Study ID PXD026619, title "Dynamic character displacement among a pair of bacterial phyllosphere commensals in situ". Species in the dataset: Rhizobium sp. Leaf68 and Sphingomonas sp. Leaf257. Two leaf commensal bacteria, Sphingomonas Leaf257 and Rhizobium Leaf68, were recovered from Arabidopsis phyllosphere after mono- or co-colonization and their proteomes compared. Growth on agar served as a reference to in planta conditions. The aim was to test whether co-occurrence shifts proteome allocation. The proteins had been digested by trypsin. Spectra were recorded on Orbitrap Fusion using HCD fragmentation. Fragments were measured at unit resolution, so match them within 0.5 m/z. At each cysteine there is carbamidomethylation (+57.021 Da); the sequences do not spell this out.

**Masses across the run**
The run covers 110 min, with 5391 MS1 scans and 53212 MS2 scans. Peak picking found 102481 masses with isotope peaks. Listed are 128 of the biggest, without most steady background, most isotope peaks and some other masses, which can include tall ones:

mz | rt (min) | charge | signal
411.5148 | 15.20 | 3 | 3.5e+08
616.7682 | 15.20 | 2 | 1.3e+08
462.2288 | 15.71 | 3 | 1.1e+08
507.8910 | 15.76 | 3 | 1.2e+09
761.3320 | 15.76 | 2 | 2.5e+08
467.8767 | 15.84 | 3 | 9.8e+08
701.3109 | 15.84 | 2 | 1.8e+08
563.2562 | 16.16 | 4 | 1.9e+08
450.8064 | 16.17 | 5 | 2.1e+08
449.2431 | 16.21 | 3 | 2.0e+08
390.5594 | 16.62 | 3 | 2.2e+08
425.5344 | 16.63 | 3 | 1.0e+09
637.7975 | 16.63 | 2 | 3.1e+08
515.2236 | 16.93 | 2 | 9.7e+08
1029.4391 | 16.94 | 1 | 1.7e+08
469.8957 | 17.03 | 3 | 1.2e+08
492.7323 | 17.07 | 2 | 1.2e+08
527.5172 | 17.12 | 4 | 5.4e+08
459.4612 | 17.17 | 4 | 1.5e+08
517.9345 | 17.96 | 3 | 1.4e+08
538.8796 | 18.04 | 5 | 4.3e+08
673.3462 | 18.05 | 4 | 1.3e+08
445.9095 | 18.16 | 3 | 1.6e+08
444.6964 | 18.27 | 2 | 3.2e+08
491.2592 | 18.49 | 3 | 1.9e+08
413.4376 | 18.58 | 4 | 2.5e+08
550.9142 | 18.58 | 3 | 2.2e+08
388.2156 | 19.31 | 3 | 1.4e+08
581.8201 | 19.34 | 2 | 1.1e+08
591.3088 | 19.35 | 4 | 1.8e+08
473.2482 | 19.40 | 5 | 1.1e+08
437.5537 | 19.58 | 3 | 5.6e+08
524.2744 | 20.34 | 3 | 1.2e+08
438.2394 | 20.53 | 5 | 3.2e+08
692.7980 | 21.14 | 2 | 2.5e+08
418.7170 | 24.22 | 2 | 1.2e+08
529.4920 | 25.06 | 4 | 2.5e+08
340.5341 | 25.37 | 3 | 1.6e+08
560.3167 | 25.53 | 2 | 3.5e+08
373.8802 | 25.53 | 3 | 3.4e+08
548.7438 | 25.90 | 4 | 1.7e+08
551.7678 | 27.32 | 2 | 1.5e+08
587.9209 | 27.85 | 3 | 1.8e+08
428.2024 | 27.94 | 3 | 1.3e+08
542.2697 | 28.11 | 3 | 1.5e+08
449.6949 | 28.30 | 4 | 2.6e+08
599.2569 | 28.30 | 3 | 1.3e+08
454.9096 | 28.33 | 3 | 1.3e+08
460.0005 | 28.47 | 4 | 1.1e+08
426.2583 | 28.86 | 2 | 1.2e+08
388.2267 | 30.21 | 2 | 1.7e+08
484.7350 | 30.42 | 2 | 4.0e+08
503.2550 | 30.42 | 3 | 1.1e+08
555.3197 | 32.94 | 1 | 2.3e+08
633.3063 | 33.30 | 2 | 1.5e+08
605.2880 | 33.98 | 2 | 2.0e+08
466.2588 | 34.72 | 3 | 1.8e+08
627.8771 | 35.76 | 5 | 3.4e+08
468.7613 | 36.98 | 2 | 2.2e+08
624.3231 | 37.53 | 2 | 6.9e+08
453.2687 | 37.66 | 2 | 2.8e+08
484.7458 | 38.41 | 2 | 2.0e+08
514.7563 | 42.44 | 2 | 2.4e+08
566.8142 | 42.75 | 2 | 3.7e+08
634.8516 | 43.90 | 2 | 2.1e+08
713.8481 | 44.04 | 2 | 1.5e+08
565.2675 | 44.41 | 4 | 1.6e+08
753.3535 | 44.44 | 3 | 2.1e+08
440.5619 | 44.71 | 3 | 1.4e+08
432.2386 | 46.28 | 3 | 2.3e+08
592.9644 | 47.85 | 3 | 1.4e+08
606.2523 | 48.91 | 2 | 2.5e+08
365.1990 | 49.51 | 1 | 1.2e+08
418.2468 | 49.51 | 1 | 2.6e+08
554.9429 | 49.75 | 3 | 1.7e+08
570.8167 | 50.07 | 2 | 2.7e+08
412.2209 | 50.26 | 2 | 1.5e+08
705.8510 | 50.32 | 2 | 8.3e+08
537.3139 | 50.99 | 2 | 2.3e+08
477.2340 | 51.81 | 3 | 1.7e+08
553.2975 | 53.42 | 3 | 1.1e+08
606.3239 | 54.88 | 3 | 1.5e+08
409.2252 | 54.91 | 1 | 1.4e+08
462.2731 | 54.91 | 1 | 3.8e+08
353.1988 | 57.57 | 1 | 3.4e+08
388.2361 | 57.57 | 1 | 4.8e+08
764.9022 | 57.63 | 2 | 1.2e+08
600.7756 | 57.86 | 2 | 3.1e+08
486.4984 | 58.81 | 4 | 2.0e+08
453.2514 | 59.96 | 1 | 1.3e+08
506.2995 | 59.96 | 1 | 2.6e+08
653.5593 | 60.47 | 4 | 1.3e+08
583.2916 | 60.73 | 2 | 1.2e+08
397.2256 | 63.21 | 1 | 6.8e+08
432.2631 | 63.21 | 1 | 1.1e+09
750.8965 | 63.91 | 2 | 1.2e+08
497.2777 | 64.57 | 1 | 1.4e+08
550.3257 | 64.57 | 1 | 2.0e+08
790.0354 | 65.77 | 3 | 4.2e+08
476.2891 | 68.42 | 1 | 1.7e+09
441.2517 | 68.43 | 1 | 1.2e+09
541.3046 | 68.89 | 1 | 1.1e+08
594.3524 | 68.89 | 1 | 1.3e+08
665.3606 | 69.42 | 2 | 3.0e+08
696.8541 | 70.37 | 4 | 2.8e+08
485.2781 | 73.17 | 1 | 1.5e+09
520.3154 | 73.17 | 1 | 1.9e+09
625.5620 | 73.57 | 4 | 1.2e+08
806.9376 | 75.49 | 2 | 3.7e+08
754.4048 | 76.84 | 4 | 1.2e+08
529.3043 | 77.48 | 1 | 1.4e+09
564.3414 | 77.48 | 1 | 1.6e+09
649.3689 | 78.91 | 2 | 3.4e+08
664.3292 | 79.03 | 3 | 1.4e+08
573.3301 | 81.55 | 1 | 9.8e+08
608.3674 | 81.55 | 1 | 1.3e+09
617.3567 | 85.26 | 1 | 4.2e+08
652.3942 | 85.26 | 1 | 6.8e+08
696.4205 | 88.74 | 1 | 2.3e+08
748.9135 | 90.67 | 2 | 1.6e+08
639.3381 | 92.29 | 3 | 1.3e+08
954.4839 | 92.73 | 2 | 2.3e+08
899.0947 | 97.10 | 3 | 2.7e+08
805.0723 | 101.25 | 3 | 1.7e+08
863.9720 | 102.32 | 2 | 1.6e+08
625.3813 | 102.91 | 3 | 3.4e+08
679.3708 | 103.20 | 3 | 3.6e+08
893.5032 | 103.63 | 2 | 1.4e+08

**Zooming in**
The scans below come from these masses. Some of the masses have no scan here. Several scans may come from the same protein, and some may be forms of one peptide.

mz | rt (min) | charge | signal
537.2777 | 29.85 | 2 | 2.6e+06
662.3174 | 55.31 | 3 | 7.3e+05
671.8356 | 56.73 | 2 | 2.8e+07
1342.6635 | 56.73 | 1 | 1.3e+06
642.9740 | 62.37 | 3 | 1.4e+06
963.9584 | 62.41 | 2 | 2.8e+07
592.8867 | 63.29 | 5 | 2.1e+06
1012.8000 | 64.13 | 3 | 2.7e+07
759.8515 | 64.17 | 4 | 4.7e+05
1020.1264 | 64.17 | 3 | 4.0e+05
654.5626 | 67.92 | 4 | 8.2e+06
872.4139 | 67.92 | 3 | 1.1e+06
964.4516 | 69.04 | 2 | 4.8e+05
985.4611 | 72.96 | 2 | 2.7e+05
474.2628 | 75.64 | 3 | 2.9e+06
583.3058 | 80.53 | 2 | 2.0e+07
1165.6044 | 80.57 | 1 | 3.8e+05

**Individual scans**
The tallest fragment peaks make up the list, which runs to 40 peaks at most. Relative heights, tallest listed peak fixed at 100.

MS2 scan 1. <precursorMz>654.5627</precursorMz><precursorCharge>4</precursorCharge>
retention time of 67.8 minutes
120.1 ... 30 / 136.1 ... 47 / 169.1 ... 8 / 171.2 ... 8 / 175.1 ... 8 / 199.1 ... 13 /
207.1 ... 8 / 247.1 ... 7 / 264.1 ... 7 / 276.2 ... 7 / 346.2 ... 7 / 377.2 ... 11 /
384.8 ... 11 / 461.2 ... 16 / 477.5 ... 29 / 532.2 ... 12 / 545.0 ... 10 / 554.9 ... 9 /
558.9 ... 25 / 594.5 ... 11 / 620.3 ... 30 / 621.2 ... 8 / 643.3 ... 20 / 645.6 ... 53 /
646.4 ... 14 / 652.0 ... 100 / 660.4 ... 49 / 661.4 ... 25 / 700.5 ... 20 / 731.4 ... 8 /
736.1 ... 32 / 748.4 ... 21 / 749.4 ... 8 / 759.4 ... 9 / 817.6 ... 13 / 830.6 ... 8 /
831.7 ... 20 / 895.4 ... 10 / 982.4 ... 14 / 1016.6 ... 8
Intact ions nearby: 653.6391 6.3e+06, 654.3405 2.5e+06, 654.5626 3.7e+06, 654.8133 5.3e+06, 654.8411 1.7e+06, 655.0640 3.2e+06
ID: VRFHLDANYADPAYSFQNETTR 99%
Protein: TonB-dependent receptor (N4G62_03920, A0ABU5LMK3, Sphingomonas sanguinis)
Labelled peaks:
  120.1 imm(F)
  136.1 imm(Y)
  175.1 y1
  276.2 y2
  377.2 y3
  384.8 b6^2
  477.5 b8^2
  558.9 b9^2
  594.5 b10^2
  620.3 y5
  621.2 y5 iso1
  643.3 b11-NH3^2 or b11-H2O^2
  652.0 b11^2
  700.5 b12^2
  731.4 y6-NH3
  736.1 b13^2
  748.4 y6
  749.4 y6 iso1
  817.6 b14^2
  831.7 y14^2
  895.4 y7
  982.4 y8

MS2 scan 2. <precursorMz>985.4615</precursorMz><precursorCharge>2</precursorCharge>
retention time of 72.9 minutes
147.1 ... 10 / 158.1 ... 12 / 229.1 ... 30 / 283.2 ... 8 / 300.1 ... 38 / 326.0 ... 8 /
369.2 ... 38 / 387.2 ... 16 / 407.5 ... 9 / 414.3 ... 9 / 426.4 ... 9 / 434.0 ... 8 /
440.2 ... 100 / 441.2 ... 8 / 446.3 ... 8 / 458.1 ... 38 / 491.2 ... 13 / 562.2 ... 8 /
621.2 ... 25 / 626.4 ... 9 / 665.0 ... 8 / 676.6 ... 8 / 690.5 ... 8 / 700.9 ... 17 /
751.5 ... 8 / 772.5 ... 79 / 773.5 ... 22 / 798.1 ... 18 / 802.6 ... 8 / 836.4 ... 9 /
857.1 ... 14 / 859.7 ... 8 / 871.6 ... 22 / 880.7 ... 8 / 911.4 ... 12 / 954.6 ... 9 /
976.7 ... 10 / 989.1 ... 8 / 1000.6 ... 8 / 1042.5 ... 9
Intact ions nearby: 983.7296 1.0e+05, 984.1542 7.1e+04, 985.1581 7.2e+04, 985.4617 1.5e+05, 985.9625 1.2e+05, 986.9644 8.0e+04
ID: [Carbamyl]-NAASAYADYEVPLAGSEAK 90%
Protein: TonB-dependent receptor (N4G62_03920, A0ABU5LMK3, Sphingomonas sanguinis)
Labelled peaks:
  147.1 y1
  158.1 b1
  229.1 b2
  283.2 b3-NH3
  300.1 b3
  369.2 b4-H2O
  387.2 b4
  440.2 b5-H2O
  458.1 b5
  491.2 y5
  562.2 y6
  621.2 b6
  772.5 y8
  773.5 y8 iso1
  836.4 y16^2
  871.6 y9 or y17^2
  976.7 precursor-H2O^2
  1000.6 y10

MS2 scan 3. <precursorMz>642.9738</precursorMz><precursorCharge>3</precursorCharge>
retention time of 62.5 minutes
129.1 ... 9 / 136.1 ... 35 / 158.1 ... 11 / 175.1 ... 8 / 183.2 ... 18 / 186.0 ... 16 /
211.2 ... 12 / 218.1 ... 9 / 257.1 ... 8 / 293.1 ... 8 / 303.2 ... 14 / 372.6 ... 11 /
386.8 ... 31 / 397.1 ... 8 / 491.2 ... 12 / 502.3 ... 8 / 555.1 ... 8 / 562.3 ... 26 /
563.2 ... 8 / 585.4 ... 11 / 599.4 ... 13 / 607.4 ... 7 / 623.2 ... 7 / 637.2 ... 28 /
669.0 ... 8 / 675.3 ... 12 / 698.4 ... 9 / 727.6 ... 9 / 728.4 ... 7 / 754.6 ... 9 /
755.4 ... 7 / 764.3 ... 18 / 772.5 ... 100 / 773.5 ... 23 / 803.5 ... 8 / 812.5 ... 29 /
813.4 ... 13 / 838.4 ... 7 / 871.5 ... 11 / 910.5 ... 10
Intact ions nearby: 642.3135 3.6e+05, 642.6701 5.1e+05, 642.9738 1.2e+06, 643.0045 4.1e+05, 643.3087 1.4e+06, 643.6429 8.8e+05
Compared with scan 2, this peptide measures about 43.01 Da lighter. Shared peaks include scan 2's y5, y6 and y8. Shifted by that mass: scan 2's b2 to 186.0, b3 to 257.1.
ID: NAASAYADYEVPLAGSEAK 99%
Protein: TonB-dependent receptor (N4G62_03920, A0ABU5LMK3, Sphingomonas sanguinis)
Labelled peaks:
  129.1 y1-H2O or b3^2
  136.1 imm(Y)
  158.1 a2
  186.0 b2
  218.1 y2
  257.1 b3
  386.8 y8^2
  397.1 b5-H2O
  491.2 y5
  562.3 y6
  563.2 y6 iso1
  637.2 precursor-H2O^3
  675.3 y7
  764.3 b8
  772.5 y8
  773.5 y8 iso1
  871.5 y9

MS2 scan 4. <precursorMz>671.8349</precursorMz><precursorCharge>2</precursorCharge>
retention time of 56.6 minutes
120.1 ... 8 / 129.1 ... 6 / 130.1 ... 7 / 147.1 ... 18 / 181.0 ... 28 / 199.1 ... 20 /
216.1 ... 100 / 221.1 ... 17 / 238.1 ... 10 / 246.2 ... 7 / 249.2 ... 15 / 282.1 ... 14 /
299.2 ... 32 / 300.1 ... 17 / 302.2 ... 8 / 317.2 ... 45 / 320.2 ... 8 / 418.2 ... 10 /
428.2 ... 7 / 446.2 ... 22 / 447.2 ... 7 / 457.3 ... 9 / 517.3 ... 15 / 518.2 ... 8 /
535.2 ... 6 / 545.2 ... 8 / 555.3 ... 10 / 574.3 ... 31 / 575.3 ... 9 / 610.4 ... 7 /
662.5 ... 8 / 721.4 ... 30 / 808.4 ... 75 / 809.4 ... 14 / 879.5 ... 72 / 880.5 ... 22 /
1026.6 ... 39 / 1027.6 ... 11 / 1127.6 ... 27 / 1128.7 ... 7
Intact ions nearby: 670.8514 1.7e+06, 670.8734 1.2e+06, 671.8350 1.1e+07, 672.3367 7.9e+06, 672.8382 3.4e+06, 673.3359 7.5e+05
ID: SQTFASFGAEAVK 99%
Protein: TonB-dependent receptor (N4G62_03920, A0ABU5LMK3, Sphingomonas sanguinis)
Labelled peaks:
  120.1 imm(F)
  129.1 y1-H2O
  130.1 y1-NH3
  147.1 y1
  199.1 b2-NH3
  216.1 b2
  246.2 y2
  299.2 b3-H2O or y3-H2O
  317.2 b3 or y3
  428.2 y4-H2O
  446.2 b4-H2O or y4
  517.3 b5-H2O or y5
  535.2 b5
  555.3 y11-H2O^2
  574.3 y6
  575.3 y6 iso1
  721.4 y7
  808.4 y8
  879.5 y9
  880.5 y9 iso1
  1026.6 y10
  1027.6 y10 iso1
  1127.6 y11
  1128.7 y11 iso1

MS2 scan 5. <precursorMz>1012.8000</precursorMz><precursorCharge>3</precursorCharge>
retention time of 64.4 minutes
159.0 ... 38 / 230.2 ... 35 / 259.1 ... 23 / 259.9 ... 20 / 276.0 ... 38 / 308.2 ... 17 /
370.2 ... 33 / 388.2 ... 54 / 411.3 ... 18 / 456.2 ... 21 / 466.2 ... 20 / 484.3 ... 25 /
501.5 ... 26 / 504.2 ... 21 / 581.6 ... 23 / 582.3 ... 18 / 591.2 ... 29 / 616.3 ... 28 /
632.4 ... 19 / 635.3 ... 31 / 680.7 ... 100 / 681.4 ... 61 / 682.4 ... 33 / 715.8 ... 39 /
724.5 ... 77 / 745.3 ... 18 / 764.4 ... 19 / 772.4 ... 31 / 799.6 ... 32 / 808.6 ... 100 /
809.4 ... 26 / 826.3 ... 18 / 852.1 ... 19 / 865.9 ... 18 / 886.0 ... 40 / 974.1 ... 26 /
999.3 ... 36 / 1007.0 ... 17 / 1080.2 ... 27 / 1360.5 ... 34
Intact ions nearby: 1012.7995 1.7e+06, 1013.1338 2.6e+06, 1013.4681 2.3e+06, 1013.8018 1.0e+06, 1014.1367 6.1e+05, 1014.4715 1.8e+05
ID: TGTQIDFDNVDTNPASPTYNLHTEETR 99%
Protein: TonB-dependent receptor (N4G62_03920, A0ABU5LMK3, Sphingomonas sanguinis)
Labelled peaks:
  159.0 b2
  259.1 y2-NH3
  276.0 y2
  370.2 b4-H2O
  388.2 b4
  484.3 b5-NH3
  616.3 b6
  632.4 y10^2
  635.3 y5
  680.7 y11^2
  724.5 y12^2
  745.3 b7-H2O
  772.4 y6
  808.6 y14^2
  999.3 y8
  1007.0 precursor-H2O^3
  1080.2 y19^2
  1360.5 y11

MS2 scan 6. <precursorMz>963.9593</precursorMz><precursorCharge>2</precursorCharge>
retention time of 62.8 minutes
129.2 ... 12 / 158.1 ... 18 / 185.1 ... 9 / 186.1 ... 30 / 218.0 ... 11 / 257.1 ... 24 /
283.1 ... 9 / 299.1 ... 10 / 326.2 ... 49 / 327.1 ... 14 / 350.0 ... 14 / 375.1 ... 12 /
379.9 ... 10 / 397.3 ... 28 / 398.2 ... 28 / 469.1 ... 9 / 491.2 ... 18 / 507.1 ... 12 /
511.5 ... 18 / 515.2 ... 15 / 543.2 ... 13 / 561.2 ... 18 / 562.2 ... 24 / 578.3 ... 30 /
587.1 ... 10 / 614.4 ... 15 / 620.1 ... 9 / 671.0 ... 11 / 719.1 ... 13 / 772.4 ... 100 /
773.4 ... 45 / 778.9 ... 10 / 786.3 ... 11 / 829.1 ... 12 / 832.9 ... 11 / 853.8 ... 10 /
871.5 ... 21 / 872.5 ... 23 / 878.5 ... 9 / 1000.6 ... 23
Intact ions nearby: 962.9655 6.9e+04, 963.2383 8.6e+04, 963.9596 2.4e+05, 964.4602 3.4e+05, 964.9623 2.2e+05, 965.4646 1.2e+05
The same neutral mass as scan 3, in a different charge state and at about the same time. Recurring here: scan 3's b2, b3, y2, y5, y6, y8 and y9.
ID: NAASAYADYEVPLAGSEAK 99%
Protein: TonB-dependent receptor (N4G62_03920, A0ABU5LMK3, Sphingomonas sanguinis)
Labelled peaks:
  158.1 a2
  186.1 b2
  218.0 y2
  257.1 b3
  326.2 b4-H2O
  397.3 b5-H2O
  398.2 b5-NH3
  491.2 y5
  561.2 b6-NH3
  562.2 y6
  578.3 b6
  772.4 y8
  773.4 y8 iso1
  871.5 y9
  1000.6 y10

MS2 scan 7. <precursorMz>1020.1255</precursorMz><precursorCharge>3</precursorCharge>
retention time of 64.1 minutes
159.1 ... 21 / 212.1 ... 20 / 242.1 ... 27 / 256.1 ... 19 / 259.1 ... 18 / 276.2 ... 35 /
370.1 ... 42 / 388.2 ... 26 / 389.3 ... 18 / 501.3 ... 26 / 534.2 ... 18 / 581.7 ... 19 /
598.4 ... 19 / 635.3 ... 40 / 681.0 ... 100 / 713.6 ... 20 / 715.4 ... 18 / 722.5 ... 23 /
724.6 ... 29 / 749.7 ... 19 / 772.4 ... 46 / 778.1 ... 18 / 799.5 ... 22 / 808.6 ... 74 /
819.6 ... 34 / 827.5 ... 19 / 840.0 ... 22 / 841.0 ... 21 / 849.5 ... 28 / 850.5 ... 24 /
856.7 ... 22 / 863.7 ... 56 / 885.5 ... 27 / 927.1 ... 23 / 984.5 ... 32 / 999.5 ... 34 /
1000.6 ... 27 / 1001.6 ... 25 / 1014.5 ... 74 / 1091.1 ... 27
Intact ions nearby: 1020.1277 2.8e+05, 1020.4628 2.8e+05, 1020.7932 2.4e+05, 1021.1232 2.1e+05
Compared with scan 5, this peptide measures about 21.98 Da heavier. The peaks in common include scan 5's b4, y2, y5, y6, y8, y11^2, y12^2 and y14^2. Moved by the same mass, divided by the ion's charge: that scan's y19^2 to 1091.1.
ID: TGTQIDFDNVDTNPASPTYNLHTEETR plus a sodium ion in place of a proton (+21.982 Da), site not determined 90%
Protein: TonB-dependent receptor (N4G62_03920, A0ABU5LMK3, Sphingomonas sanguinis)
Labelled peaks:
  159.1 b2
  242.1 b3-H2O
  276.2 y2
  370.1 b4-H2O
  388.2 b4
  501.3 b5
  534.2 y4
  598.4 b6-H2O
  635.3 y5
  681.0 y11^2
  722.5 b13^2
  724.6 y12^2
  772.4 y6
  799.5 y14-H2O^2
  808.6 y14^2
  885.5 y7
  984.5 y17^2
  999.5 y8
  1000.6 y8 iso1
  1091.1 y19^2

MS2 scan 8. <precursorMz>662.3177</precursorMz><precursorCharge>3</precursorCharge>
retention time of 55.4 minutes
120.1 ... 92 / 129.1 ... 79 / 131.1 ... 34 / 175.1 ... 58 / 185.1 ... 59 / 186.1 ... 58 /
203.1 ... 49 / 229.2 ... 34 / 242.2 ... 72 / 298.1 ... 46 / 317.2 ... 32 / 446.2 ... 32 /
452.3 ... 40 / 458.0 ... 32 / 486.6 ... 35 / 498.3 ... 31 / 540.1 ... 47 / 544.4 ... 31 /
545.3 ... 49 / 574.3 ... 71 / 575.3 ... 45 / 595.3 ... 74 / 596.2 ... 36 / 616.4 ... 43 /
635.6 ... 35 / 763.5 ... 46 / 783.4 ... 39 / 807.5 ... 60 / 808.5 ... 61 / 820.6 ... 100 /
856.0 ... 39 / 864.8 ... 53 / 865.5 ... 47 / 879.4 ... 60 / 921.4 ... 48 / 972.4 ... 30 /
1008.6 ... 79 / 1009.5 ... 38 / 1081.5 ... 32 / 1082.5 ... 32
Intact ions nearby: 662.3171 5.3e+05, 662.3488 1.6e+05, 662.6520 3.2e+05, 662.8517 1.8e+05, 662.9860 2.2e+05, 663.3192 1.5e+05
Relative to scan 4, this peptide measures about 642.28 Da heavier. Shared peaks include that scan's y6, y8 and y9.
ID: AGGAN[Deamidated]DRSQTFASFGAEAVK 75% or AGGANDR[Deamidated]SQTFASFGAEAVK 10%
Localization is not certain.
Protein: TonB-dependent receptor (N4G62_03920, A0ABU5LMK3, Sphingomonas sanguinis)
Labelled peaks, assuming the first:
  120.1 imm(F)
  129.1 b2
  317.2 y3
  446.2 y4
  574.3 y6
  807.5 y15^2
  808.5 y8
  864.8 y16^2
  879.4 y9

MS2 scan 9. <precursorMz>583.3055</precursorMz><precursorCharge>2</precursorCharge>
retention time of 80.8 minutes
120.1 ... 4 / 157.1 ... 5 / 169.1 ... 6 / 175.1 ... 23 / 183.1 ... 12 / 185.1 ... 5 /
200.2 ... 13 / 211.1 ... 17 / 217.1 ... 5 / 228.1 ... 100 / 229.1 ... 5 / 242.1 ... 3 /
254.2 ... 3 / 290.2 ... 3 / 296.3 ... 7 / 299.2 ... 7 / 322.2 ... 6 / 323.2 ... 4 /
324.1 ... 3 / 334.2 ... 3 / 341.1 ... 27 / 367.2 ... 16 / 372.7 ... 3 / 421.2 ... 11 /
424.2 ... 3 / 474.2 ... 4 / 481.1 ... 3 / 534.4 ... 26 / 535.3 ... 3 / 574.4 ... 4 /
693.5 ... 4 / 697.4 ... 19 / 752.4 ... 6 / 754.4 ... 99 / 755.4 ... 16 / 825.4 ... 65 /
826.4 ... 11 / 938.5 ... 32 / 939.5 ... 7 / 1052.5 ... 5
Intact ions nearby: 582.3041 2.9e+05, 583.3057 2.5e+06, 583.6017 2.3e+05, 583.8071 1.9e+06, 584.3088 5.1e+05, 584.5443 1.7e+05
ID: LNLAGYIMDR 99%
Protein: TonB-dependent receptor (N4G62_03920, A0ABU5LMK3, Sphingomonas sanguinis)
Labelled peaks:
  157.1 y1-H2O
  175.1 y1
  200.2 a2
  211.1 b2-NH3
  228.1 b2
  290.2 y2
  341.1 b3
  421.2 y3
  534.4 y4
  535.3 y4 iso1
  574.4 precursor-H2O^2
  697.4 y5
  754.4 y6
  755.4 y6 iso1
  825.4 y7
  826.4 y7 iso1
  938.5 y8
  939.5 y8 iso1
  1052.5 y9

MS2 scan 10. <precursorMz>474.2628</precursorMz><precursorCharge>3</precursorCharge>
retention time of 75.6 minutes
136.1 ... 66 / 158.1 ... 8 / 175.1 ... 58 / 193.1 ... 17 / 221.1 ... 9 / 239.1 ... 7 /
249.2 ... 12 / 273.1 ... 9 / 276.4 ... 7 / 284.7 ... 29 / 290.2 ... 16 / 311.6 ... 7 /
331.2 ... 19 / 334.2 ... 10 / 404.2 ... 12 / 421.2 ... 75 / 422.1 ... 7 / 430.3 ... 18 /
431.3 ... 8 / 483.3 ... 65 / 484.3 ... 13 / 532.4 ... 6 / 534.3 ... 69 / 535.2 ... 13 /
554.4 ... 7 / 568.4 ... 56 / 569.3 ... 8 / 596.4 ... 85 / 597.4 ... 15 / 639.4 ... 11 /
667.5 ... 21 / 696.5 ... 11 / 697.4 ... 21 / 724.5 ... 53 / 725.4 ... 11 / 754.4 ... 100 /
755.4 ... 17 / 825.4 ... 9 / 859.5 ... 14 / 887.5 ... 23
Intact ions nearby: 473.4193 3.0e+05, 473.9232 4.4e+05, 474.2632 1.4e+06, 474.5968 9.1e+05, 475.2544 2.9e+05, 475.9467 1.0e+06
Against scan 9, this peptide measures about 255.17 Da heavier. Shared peaks include that scan's y1, y2, y3, y4, y5, y6 and y7. Shifted by that mass: scan 9's b2 to 483.3 (b4 here), b3 to 596.4 (b5 here).
ID: VRLNLAGYIMDR 99%
Protein: TonB-dependent receptor (N4G62_03920, A0ABU5LMK3, Sphingomonas sanguinis)
Labelled peaks:
  136.1 imm(Y)
  158.1 y1-NH3
  175.1 y1
  239.1 b2-NH3
  273.1 y2-NH3
  290.2 y2
  334.2 b6^2
  404.2 y3-NH3 or y7-H2O^2
  421.2 y3
  422.1 y3 iso1
  483.3 b4
  484.3 b4 iso1
  534.3 y4
  535.2 y4 iso1
  568.4 a5
  596.4 b5
  597.4 b5 iso1
  667.5 b6
  697.4 y5
  724.5 b7
  725.4 b7 iso1
  754.4 y6
  755.4 y6 iso1
  825.4 y7
  887.5 b8

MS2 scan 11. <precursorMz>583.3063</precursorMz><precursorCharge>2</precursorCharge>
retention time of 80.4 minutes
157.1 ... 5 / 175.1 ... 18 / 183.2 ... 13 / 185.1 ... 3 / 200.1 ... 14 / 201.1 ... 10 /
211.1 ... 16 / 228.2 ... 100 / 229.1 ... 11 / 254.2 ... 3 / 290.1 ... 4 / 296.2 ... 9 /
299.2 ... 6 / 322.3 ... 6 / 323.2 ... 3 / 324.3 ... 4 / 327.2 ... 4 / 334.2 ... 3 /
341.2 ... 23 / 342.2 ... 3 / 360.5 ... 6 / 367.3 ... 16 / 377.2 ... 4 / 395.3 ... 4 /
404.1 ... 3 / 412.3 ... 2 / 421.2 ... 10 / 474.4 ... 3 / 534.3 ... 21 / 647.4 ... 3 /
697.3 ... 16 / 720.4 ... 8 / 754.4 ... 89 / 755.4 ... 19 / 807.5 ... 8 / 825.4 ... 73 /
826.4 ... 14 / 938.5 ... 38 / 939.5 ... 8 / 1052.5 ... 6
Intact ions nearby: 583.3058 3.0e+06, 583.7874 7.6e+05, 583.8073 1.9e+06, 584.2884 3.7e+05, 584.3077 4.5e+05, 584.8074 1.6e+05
The same precursor as scan 9 and at about the same time. Shared peaks include that scan's y2, y3, y4, y5, y6, y7, y8 and y9.
ID: LNLAGYIMDR 99%
Protein: TonB-dependent receptor (N4G62_03920, A0ABU5LMK3, Sphingomonas sanguinis)
Labelled peaks:
  157.1 y1-H2O
  175.1 y1
  200.1 a2
  211.1 b2-NH3
  228.2 b2
  290.1 y2
  324.3 b3-NH3
  341.2 b3
  395.3 b4-NH3
  404.1 y3-NH3
  412.3 b4
  421.2 y3
  534.3 y4
  697.3 y5
  754.4 y6
  755.4 y6 iso1
  807.5 y7-H2O
  825.4 y7
  826.4 y7 iso1
  938.5 y8
  939.5 y8 iso1
  1052.5 y9

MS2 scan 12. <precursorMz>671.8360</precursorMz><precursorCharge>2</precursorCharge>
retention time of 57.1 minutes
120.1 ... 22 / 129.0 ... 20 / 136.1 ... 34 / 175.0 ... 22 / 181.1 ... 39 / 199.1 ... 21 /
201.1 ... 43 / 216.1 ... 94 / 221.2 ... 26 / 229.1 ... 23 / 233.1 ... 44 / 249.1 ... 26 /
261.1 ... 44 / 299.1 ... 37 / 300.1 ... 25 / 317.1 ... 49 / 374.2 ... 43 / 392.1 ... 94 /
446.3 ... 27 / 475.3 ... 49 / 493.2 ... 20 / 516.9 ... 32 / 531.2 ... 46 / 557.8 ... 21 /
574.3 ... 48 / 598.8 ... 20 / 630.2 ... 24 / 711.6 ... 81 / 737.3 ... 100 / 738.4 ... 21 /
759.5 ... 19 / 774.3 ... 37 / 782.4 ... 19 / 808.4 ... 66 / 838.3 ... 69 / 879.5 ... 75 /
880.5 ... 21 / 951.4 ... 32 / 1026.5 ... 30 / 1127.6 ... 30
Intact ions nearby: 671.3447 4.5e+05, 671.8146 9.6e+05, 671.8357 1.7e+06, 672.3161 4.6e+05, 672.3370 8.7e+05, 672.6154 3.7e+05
Same precursor as scan 4. The peaks in common include scan 4's b2, y6, y8, y9, y10 and y11.
ID: SQTFASFGAEAVK 99%
Protein: TonB-dependent receptor (N4G62_03920, A0ABU5LMK3, Sphingomonas sanguinis)
Labelled peaks:
  120.1 imm(F)
  129.0 y1-H2O
  199.1 b2-NH3
  216.1 b2
  229.1 y2-NH3
  299.1 b3-H2O or y3-H2O
  317.1 b3 or y3
  446.3 y4
  574.3 y6
  808.4 y8
  879.5 y9
  880.5 y9 iso1
  1026.5 y10
  1127.6 y11

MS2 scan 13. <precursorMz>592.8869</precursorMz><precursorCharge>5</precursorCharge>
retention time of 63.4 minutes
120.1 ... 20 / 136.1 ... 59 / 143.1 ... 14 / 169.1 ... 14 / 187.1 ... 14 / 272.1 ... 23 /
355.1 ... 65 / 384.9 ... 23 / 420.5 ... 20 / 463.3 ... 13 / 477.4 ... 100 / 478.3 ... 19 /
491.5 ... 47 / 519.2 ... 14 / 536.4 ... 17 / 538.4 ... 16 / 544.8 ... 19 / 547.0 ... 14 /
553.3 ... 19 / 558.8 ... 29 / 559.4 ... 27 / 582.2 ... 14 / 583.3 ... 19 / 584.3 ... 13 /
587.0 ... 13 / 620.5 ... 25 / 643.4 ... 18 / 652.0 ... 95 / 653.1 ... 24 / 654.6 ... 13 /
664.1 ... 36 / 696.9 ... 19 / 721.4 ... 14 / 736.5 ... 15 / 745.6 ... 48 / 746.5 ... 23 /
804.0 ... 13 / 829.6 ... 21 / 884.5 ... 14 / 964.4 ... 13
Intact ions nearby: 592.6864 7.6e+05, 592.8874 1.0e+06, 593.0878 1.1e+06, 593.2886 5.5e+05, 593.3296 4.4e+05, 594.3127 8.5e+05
ID: VRFHLDANYADPAYSFQNETTRTDK as its M+1 isotope 98%
Protein: TonB-dependent receptor (N4G62_03920, A0ABU5LMK3, Sphingomonas sanguinis)
Labelled peaks:
  120.1 imm(F)
  136.1 imm(Y)
  384.9 b6^2
  420.5 b7^2
  477.4 b8^2
  519.2 y4
  547.0 y9^2
  558.8 b9^2
  620.5 y5 or y10^2
  652.0 b11^2
  664.1 y11^2
  721.4 y6
  745.6 y12^2
  829.6 y14^2
  964.4 y8

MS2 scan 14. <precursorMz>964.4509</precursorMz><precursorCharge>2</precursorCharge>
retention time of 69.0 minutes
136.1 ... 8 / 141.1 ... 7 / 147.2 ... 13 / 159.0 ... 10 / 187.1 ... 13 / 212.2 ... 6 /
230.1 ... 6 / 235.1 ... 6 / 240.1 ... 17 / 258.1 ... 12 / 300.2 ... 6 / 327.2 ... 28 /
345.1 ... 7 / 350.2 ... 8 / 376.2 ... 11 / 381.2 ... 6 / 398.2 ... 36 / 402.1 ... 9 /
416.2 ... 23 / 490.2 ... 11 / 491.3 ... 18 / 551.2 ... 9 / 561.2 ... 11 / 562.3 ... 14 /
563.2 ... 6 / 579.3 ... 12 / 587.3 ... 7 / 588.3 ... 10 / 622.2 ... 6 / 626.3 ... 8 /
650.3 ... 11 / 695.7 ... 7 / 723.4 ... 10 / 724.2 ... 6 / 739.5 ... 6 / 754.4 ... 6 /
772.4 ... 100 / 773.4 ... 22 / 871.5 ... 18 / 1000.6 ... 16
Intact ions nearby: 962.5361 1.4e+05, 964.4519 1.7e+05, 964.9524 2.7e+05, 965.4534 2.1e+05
Relative to scan 6, the neutral mass is about 0.98 Da heavier. Shared peaks include scan 6's y5, y6, y8, y9 and y10.
ID: N[Deamidated]AASAYADYEVPLAGSEAK 99%
Protein: TonB-dependent receptor (N4G62_03920, A0ABU5LMK3, Sphingomonas sanguinis)
Labelled peaks:
  136.1 imm(Y)
  147.2 y1
  159.0 a2
  187.1 b2
  230.1 a3
  240.1 b3-H2O
  258.1 b3
  327.2 b4-H2O
  345.1 b4
  398.2 b5-H2O
  416.2 b5
  491.3 y5
  551.2 a6
  561.2 b6-H2O
  562.3 y6
  563.2 y6 iso1
  579.3 b6
  622.2 a7
  650.3 b7
  754.4 y8-H2O
  772.4 y8
  773.4 y8 iso1
  871.5 y9
  1000.6 y10

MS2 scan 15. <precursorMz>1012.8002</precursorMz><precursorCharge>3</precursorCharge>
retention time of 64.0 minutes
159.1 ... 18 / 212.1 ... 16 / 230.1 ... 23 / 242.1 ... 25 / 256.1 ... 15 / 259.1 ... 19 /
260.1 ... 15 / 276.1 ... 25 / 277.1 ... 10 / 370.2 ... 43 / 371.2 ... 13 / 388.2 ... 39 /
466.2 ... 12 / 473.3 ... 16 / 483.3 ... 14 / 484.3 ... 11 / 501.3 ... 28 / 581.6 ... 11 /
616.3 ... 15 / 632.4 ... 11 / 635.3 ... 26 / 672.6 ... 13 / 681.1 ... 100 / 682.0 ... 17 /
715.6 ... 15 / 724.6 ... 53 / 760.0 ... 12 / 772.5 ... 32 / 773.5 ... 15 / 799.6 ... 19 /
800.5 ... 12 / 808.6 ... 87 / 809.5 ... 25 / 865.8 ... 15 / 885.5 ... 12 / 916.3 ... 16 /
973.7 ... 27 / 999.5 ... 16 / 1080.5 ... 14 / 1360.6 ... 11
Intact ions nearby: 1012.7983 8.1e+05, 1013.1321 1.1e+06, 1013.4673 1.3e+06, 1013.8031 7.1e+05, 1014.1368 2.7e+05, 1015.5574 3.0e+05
Same precursor as scan 5 and at about the same time. Shared peaks include scan 5's y6, y8, y10^2, y11, y11^2, y12^2, y14^2 and y19^2.
ID: TGTQIDFDNVDTNPASPTYNLHTEETR 99%
Protein: TonB-dependent receptor (N4G62_03920, A0ABU5LMK3, Sphingomonas sanguinis)
Labelled peaks:
  159.1 b2
  242.1 b3-H2O
  259.1 y2-NH3
  276.1 y2
  370.2 b4-H2O
  388.2 b4
  473.3 a5
  483.3 b5-H2O
  501.3 b5
  616.3 b6
  632.4 y10^2
  635.3 y5
  681.1 y11^2
  724.6 y12^2
  760.0 y13^2 or b14^2
  772.5 y6
  773.5 y6 iso1
  799.6 y14-H2O^2
  808.6 y14^2
  865.8 y15^2
  885.5 y7
  916.3 y16^2
  973.7 y17^2
  999.5 y8
  1080.5 y19^2
  1360.6 y11

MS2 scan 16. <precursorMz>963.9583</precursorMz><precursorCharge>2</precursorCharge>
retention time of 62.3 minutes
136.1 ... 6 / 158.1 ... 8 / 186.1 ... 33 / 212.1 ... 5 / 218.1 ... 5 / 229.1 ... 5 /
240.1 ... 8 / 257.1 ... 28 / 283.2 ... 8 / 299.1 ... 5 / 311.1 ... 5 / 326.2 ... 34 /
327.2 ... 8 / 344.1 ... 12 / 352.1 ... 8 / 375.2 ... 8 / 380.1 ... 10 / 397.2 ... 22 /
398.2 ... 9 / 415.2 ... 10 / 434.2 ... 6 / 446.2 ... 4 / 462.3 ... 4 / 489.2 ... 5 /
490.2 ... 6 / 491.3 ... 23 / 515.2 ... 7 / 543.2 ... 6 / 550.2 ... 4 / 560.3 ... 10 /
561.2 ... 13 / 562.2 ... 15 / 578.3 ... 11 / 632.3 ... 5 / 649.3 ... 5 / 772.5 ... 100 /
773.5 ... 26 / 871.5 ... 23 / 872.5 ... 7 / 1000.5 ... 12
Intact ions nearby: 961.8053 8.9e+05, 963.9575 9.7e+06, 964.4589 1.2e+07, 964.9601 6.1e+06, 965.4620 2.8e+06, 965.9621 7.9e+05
The same precursor as scan 6 and at about the same time. The peaks in common include scan 6's b3, b6, y2, y5, y6, y8, y9 and y10.
ID: NAASAYADYEVPLAGSEAK 99%
Protein: TonB-dependent receptor (N4G62_03920, A0ABU5LMK3, Sphingomonas sanguinis)
Labelled peaks:
  136.1 imm(Y)
  158.1 a2
  186.1 b2
  218.1 y2
  229.1 a3
  240.1 b3-NH3
  257.1 b3
  326.2 b4-H2O
  344.1 b4
  397.2 b5-H2O
  415.2 b5
  434.2 y4
  491.3 y5
  550.2 a6
  560.3 b6-H2O
  561.2 b6-NH3
  562.2 y6
  578.3 b6
  632.3 b7-NH3
  649.3 b7
  772.5 y8
  773.5 y8 iso1
  871.5 y9
  872.5 y9 iso1
  1000.5 y10

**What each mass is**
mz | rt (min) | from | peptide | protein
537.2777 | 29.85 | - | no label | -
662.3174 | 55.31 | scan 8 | AGGAN[Deamidated]DRSQTFASFGAEAVK (site uncertain) | TonB-dependent receptor (A0ABU5LMK3)
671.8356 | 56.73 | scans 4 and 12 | SQTFASFGAEAVK | TonB-dependent receptor (A0ABU5LMK3)
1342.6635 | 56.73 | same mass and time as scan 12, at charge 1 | SQTFASFGAEAVK | TonB-dependent receptor (A0ABU5LMK3)
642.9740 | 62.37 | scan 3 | NAASAYADYEVPLAGSEAK | TonB-dependent receptor (A0ABU5LMK3)
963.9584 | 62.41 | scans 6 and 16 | NAASAYADYEVPLAGSEAK | TonB-dependent receptor (A0ABU5LMK3)
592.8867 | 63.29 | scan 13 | VRFHLDANYADPAYSFQNETTRTDK as its M+1 isotope | TonB-dependent receptor (A0ABU5LMK3)
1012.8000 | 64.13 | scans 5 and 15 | TGTQIDFDNVDTNPASPTYNLHTEETR | TonB-dependent receptor (A0ABU5LMK3)
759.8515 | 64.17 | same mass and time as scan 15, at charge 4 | TGTQIDFDNVDTNPASPTYNLHTEETR | TonB-dependent receptor (A0ABU5LMK3)
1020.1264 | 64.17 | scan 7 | TGTQIDFDNVDTNPASPTYNLHTEETR with a sodium ion in place of a proton (+21.982 Da) (unlocalised) | TonB-dependent receptor (A0ABU5LMK3)
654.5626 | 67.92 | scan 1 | VRFHLDANYADPAYSFQNETTR | TonB-dependent receptor (A0ABU5LMK3)
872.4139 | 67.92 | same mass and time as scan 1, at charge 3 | VRFHLDANYADPAYSFQNETTR | TonB-dependent receptor (A0ABU5LMK3)
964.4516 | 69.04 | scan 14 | N[Deamidated]AASAYADYEVPLAGSEAK | TonB-dependent receptor (A0ABU5LMK3)
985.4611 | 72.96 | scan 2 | [Carbamyl]-NAASAYADYEVPLAGSEAK | TonB-dependent receptor (A0ABU5LMK3)
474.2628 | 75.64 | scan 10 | VRLNLAGYIMDR | TonB-dependent receptor (A0ABU5LMK3)
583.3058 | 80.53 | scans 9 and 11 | LNLAGYIMDR | TonB-dependent receptor (A0ABU5LMK3)
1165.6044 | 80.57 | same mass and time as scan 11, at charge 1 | LNLAGYIMDR | TonB-dependent receptor (A0ABU5LMK3)

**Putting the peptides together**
- Scans 1, 2, 3, 4, 5, 6, 7, 8, 9, 10, 11, 12, 13, 14, 15 and 16: 8 peptides of TonB-dependent receptor (N4G62_03920, A0ABU5LMK3, Sphingomonas sanguinis). These scans cover residues 560-579, 594-632 and 691-734 of its 802 residues.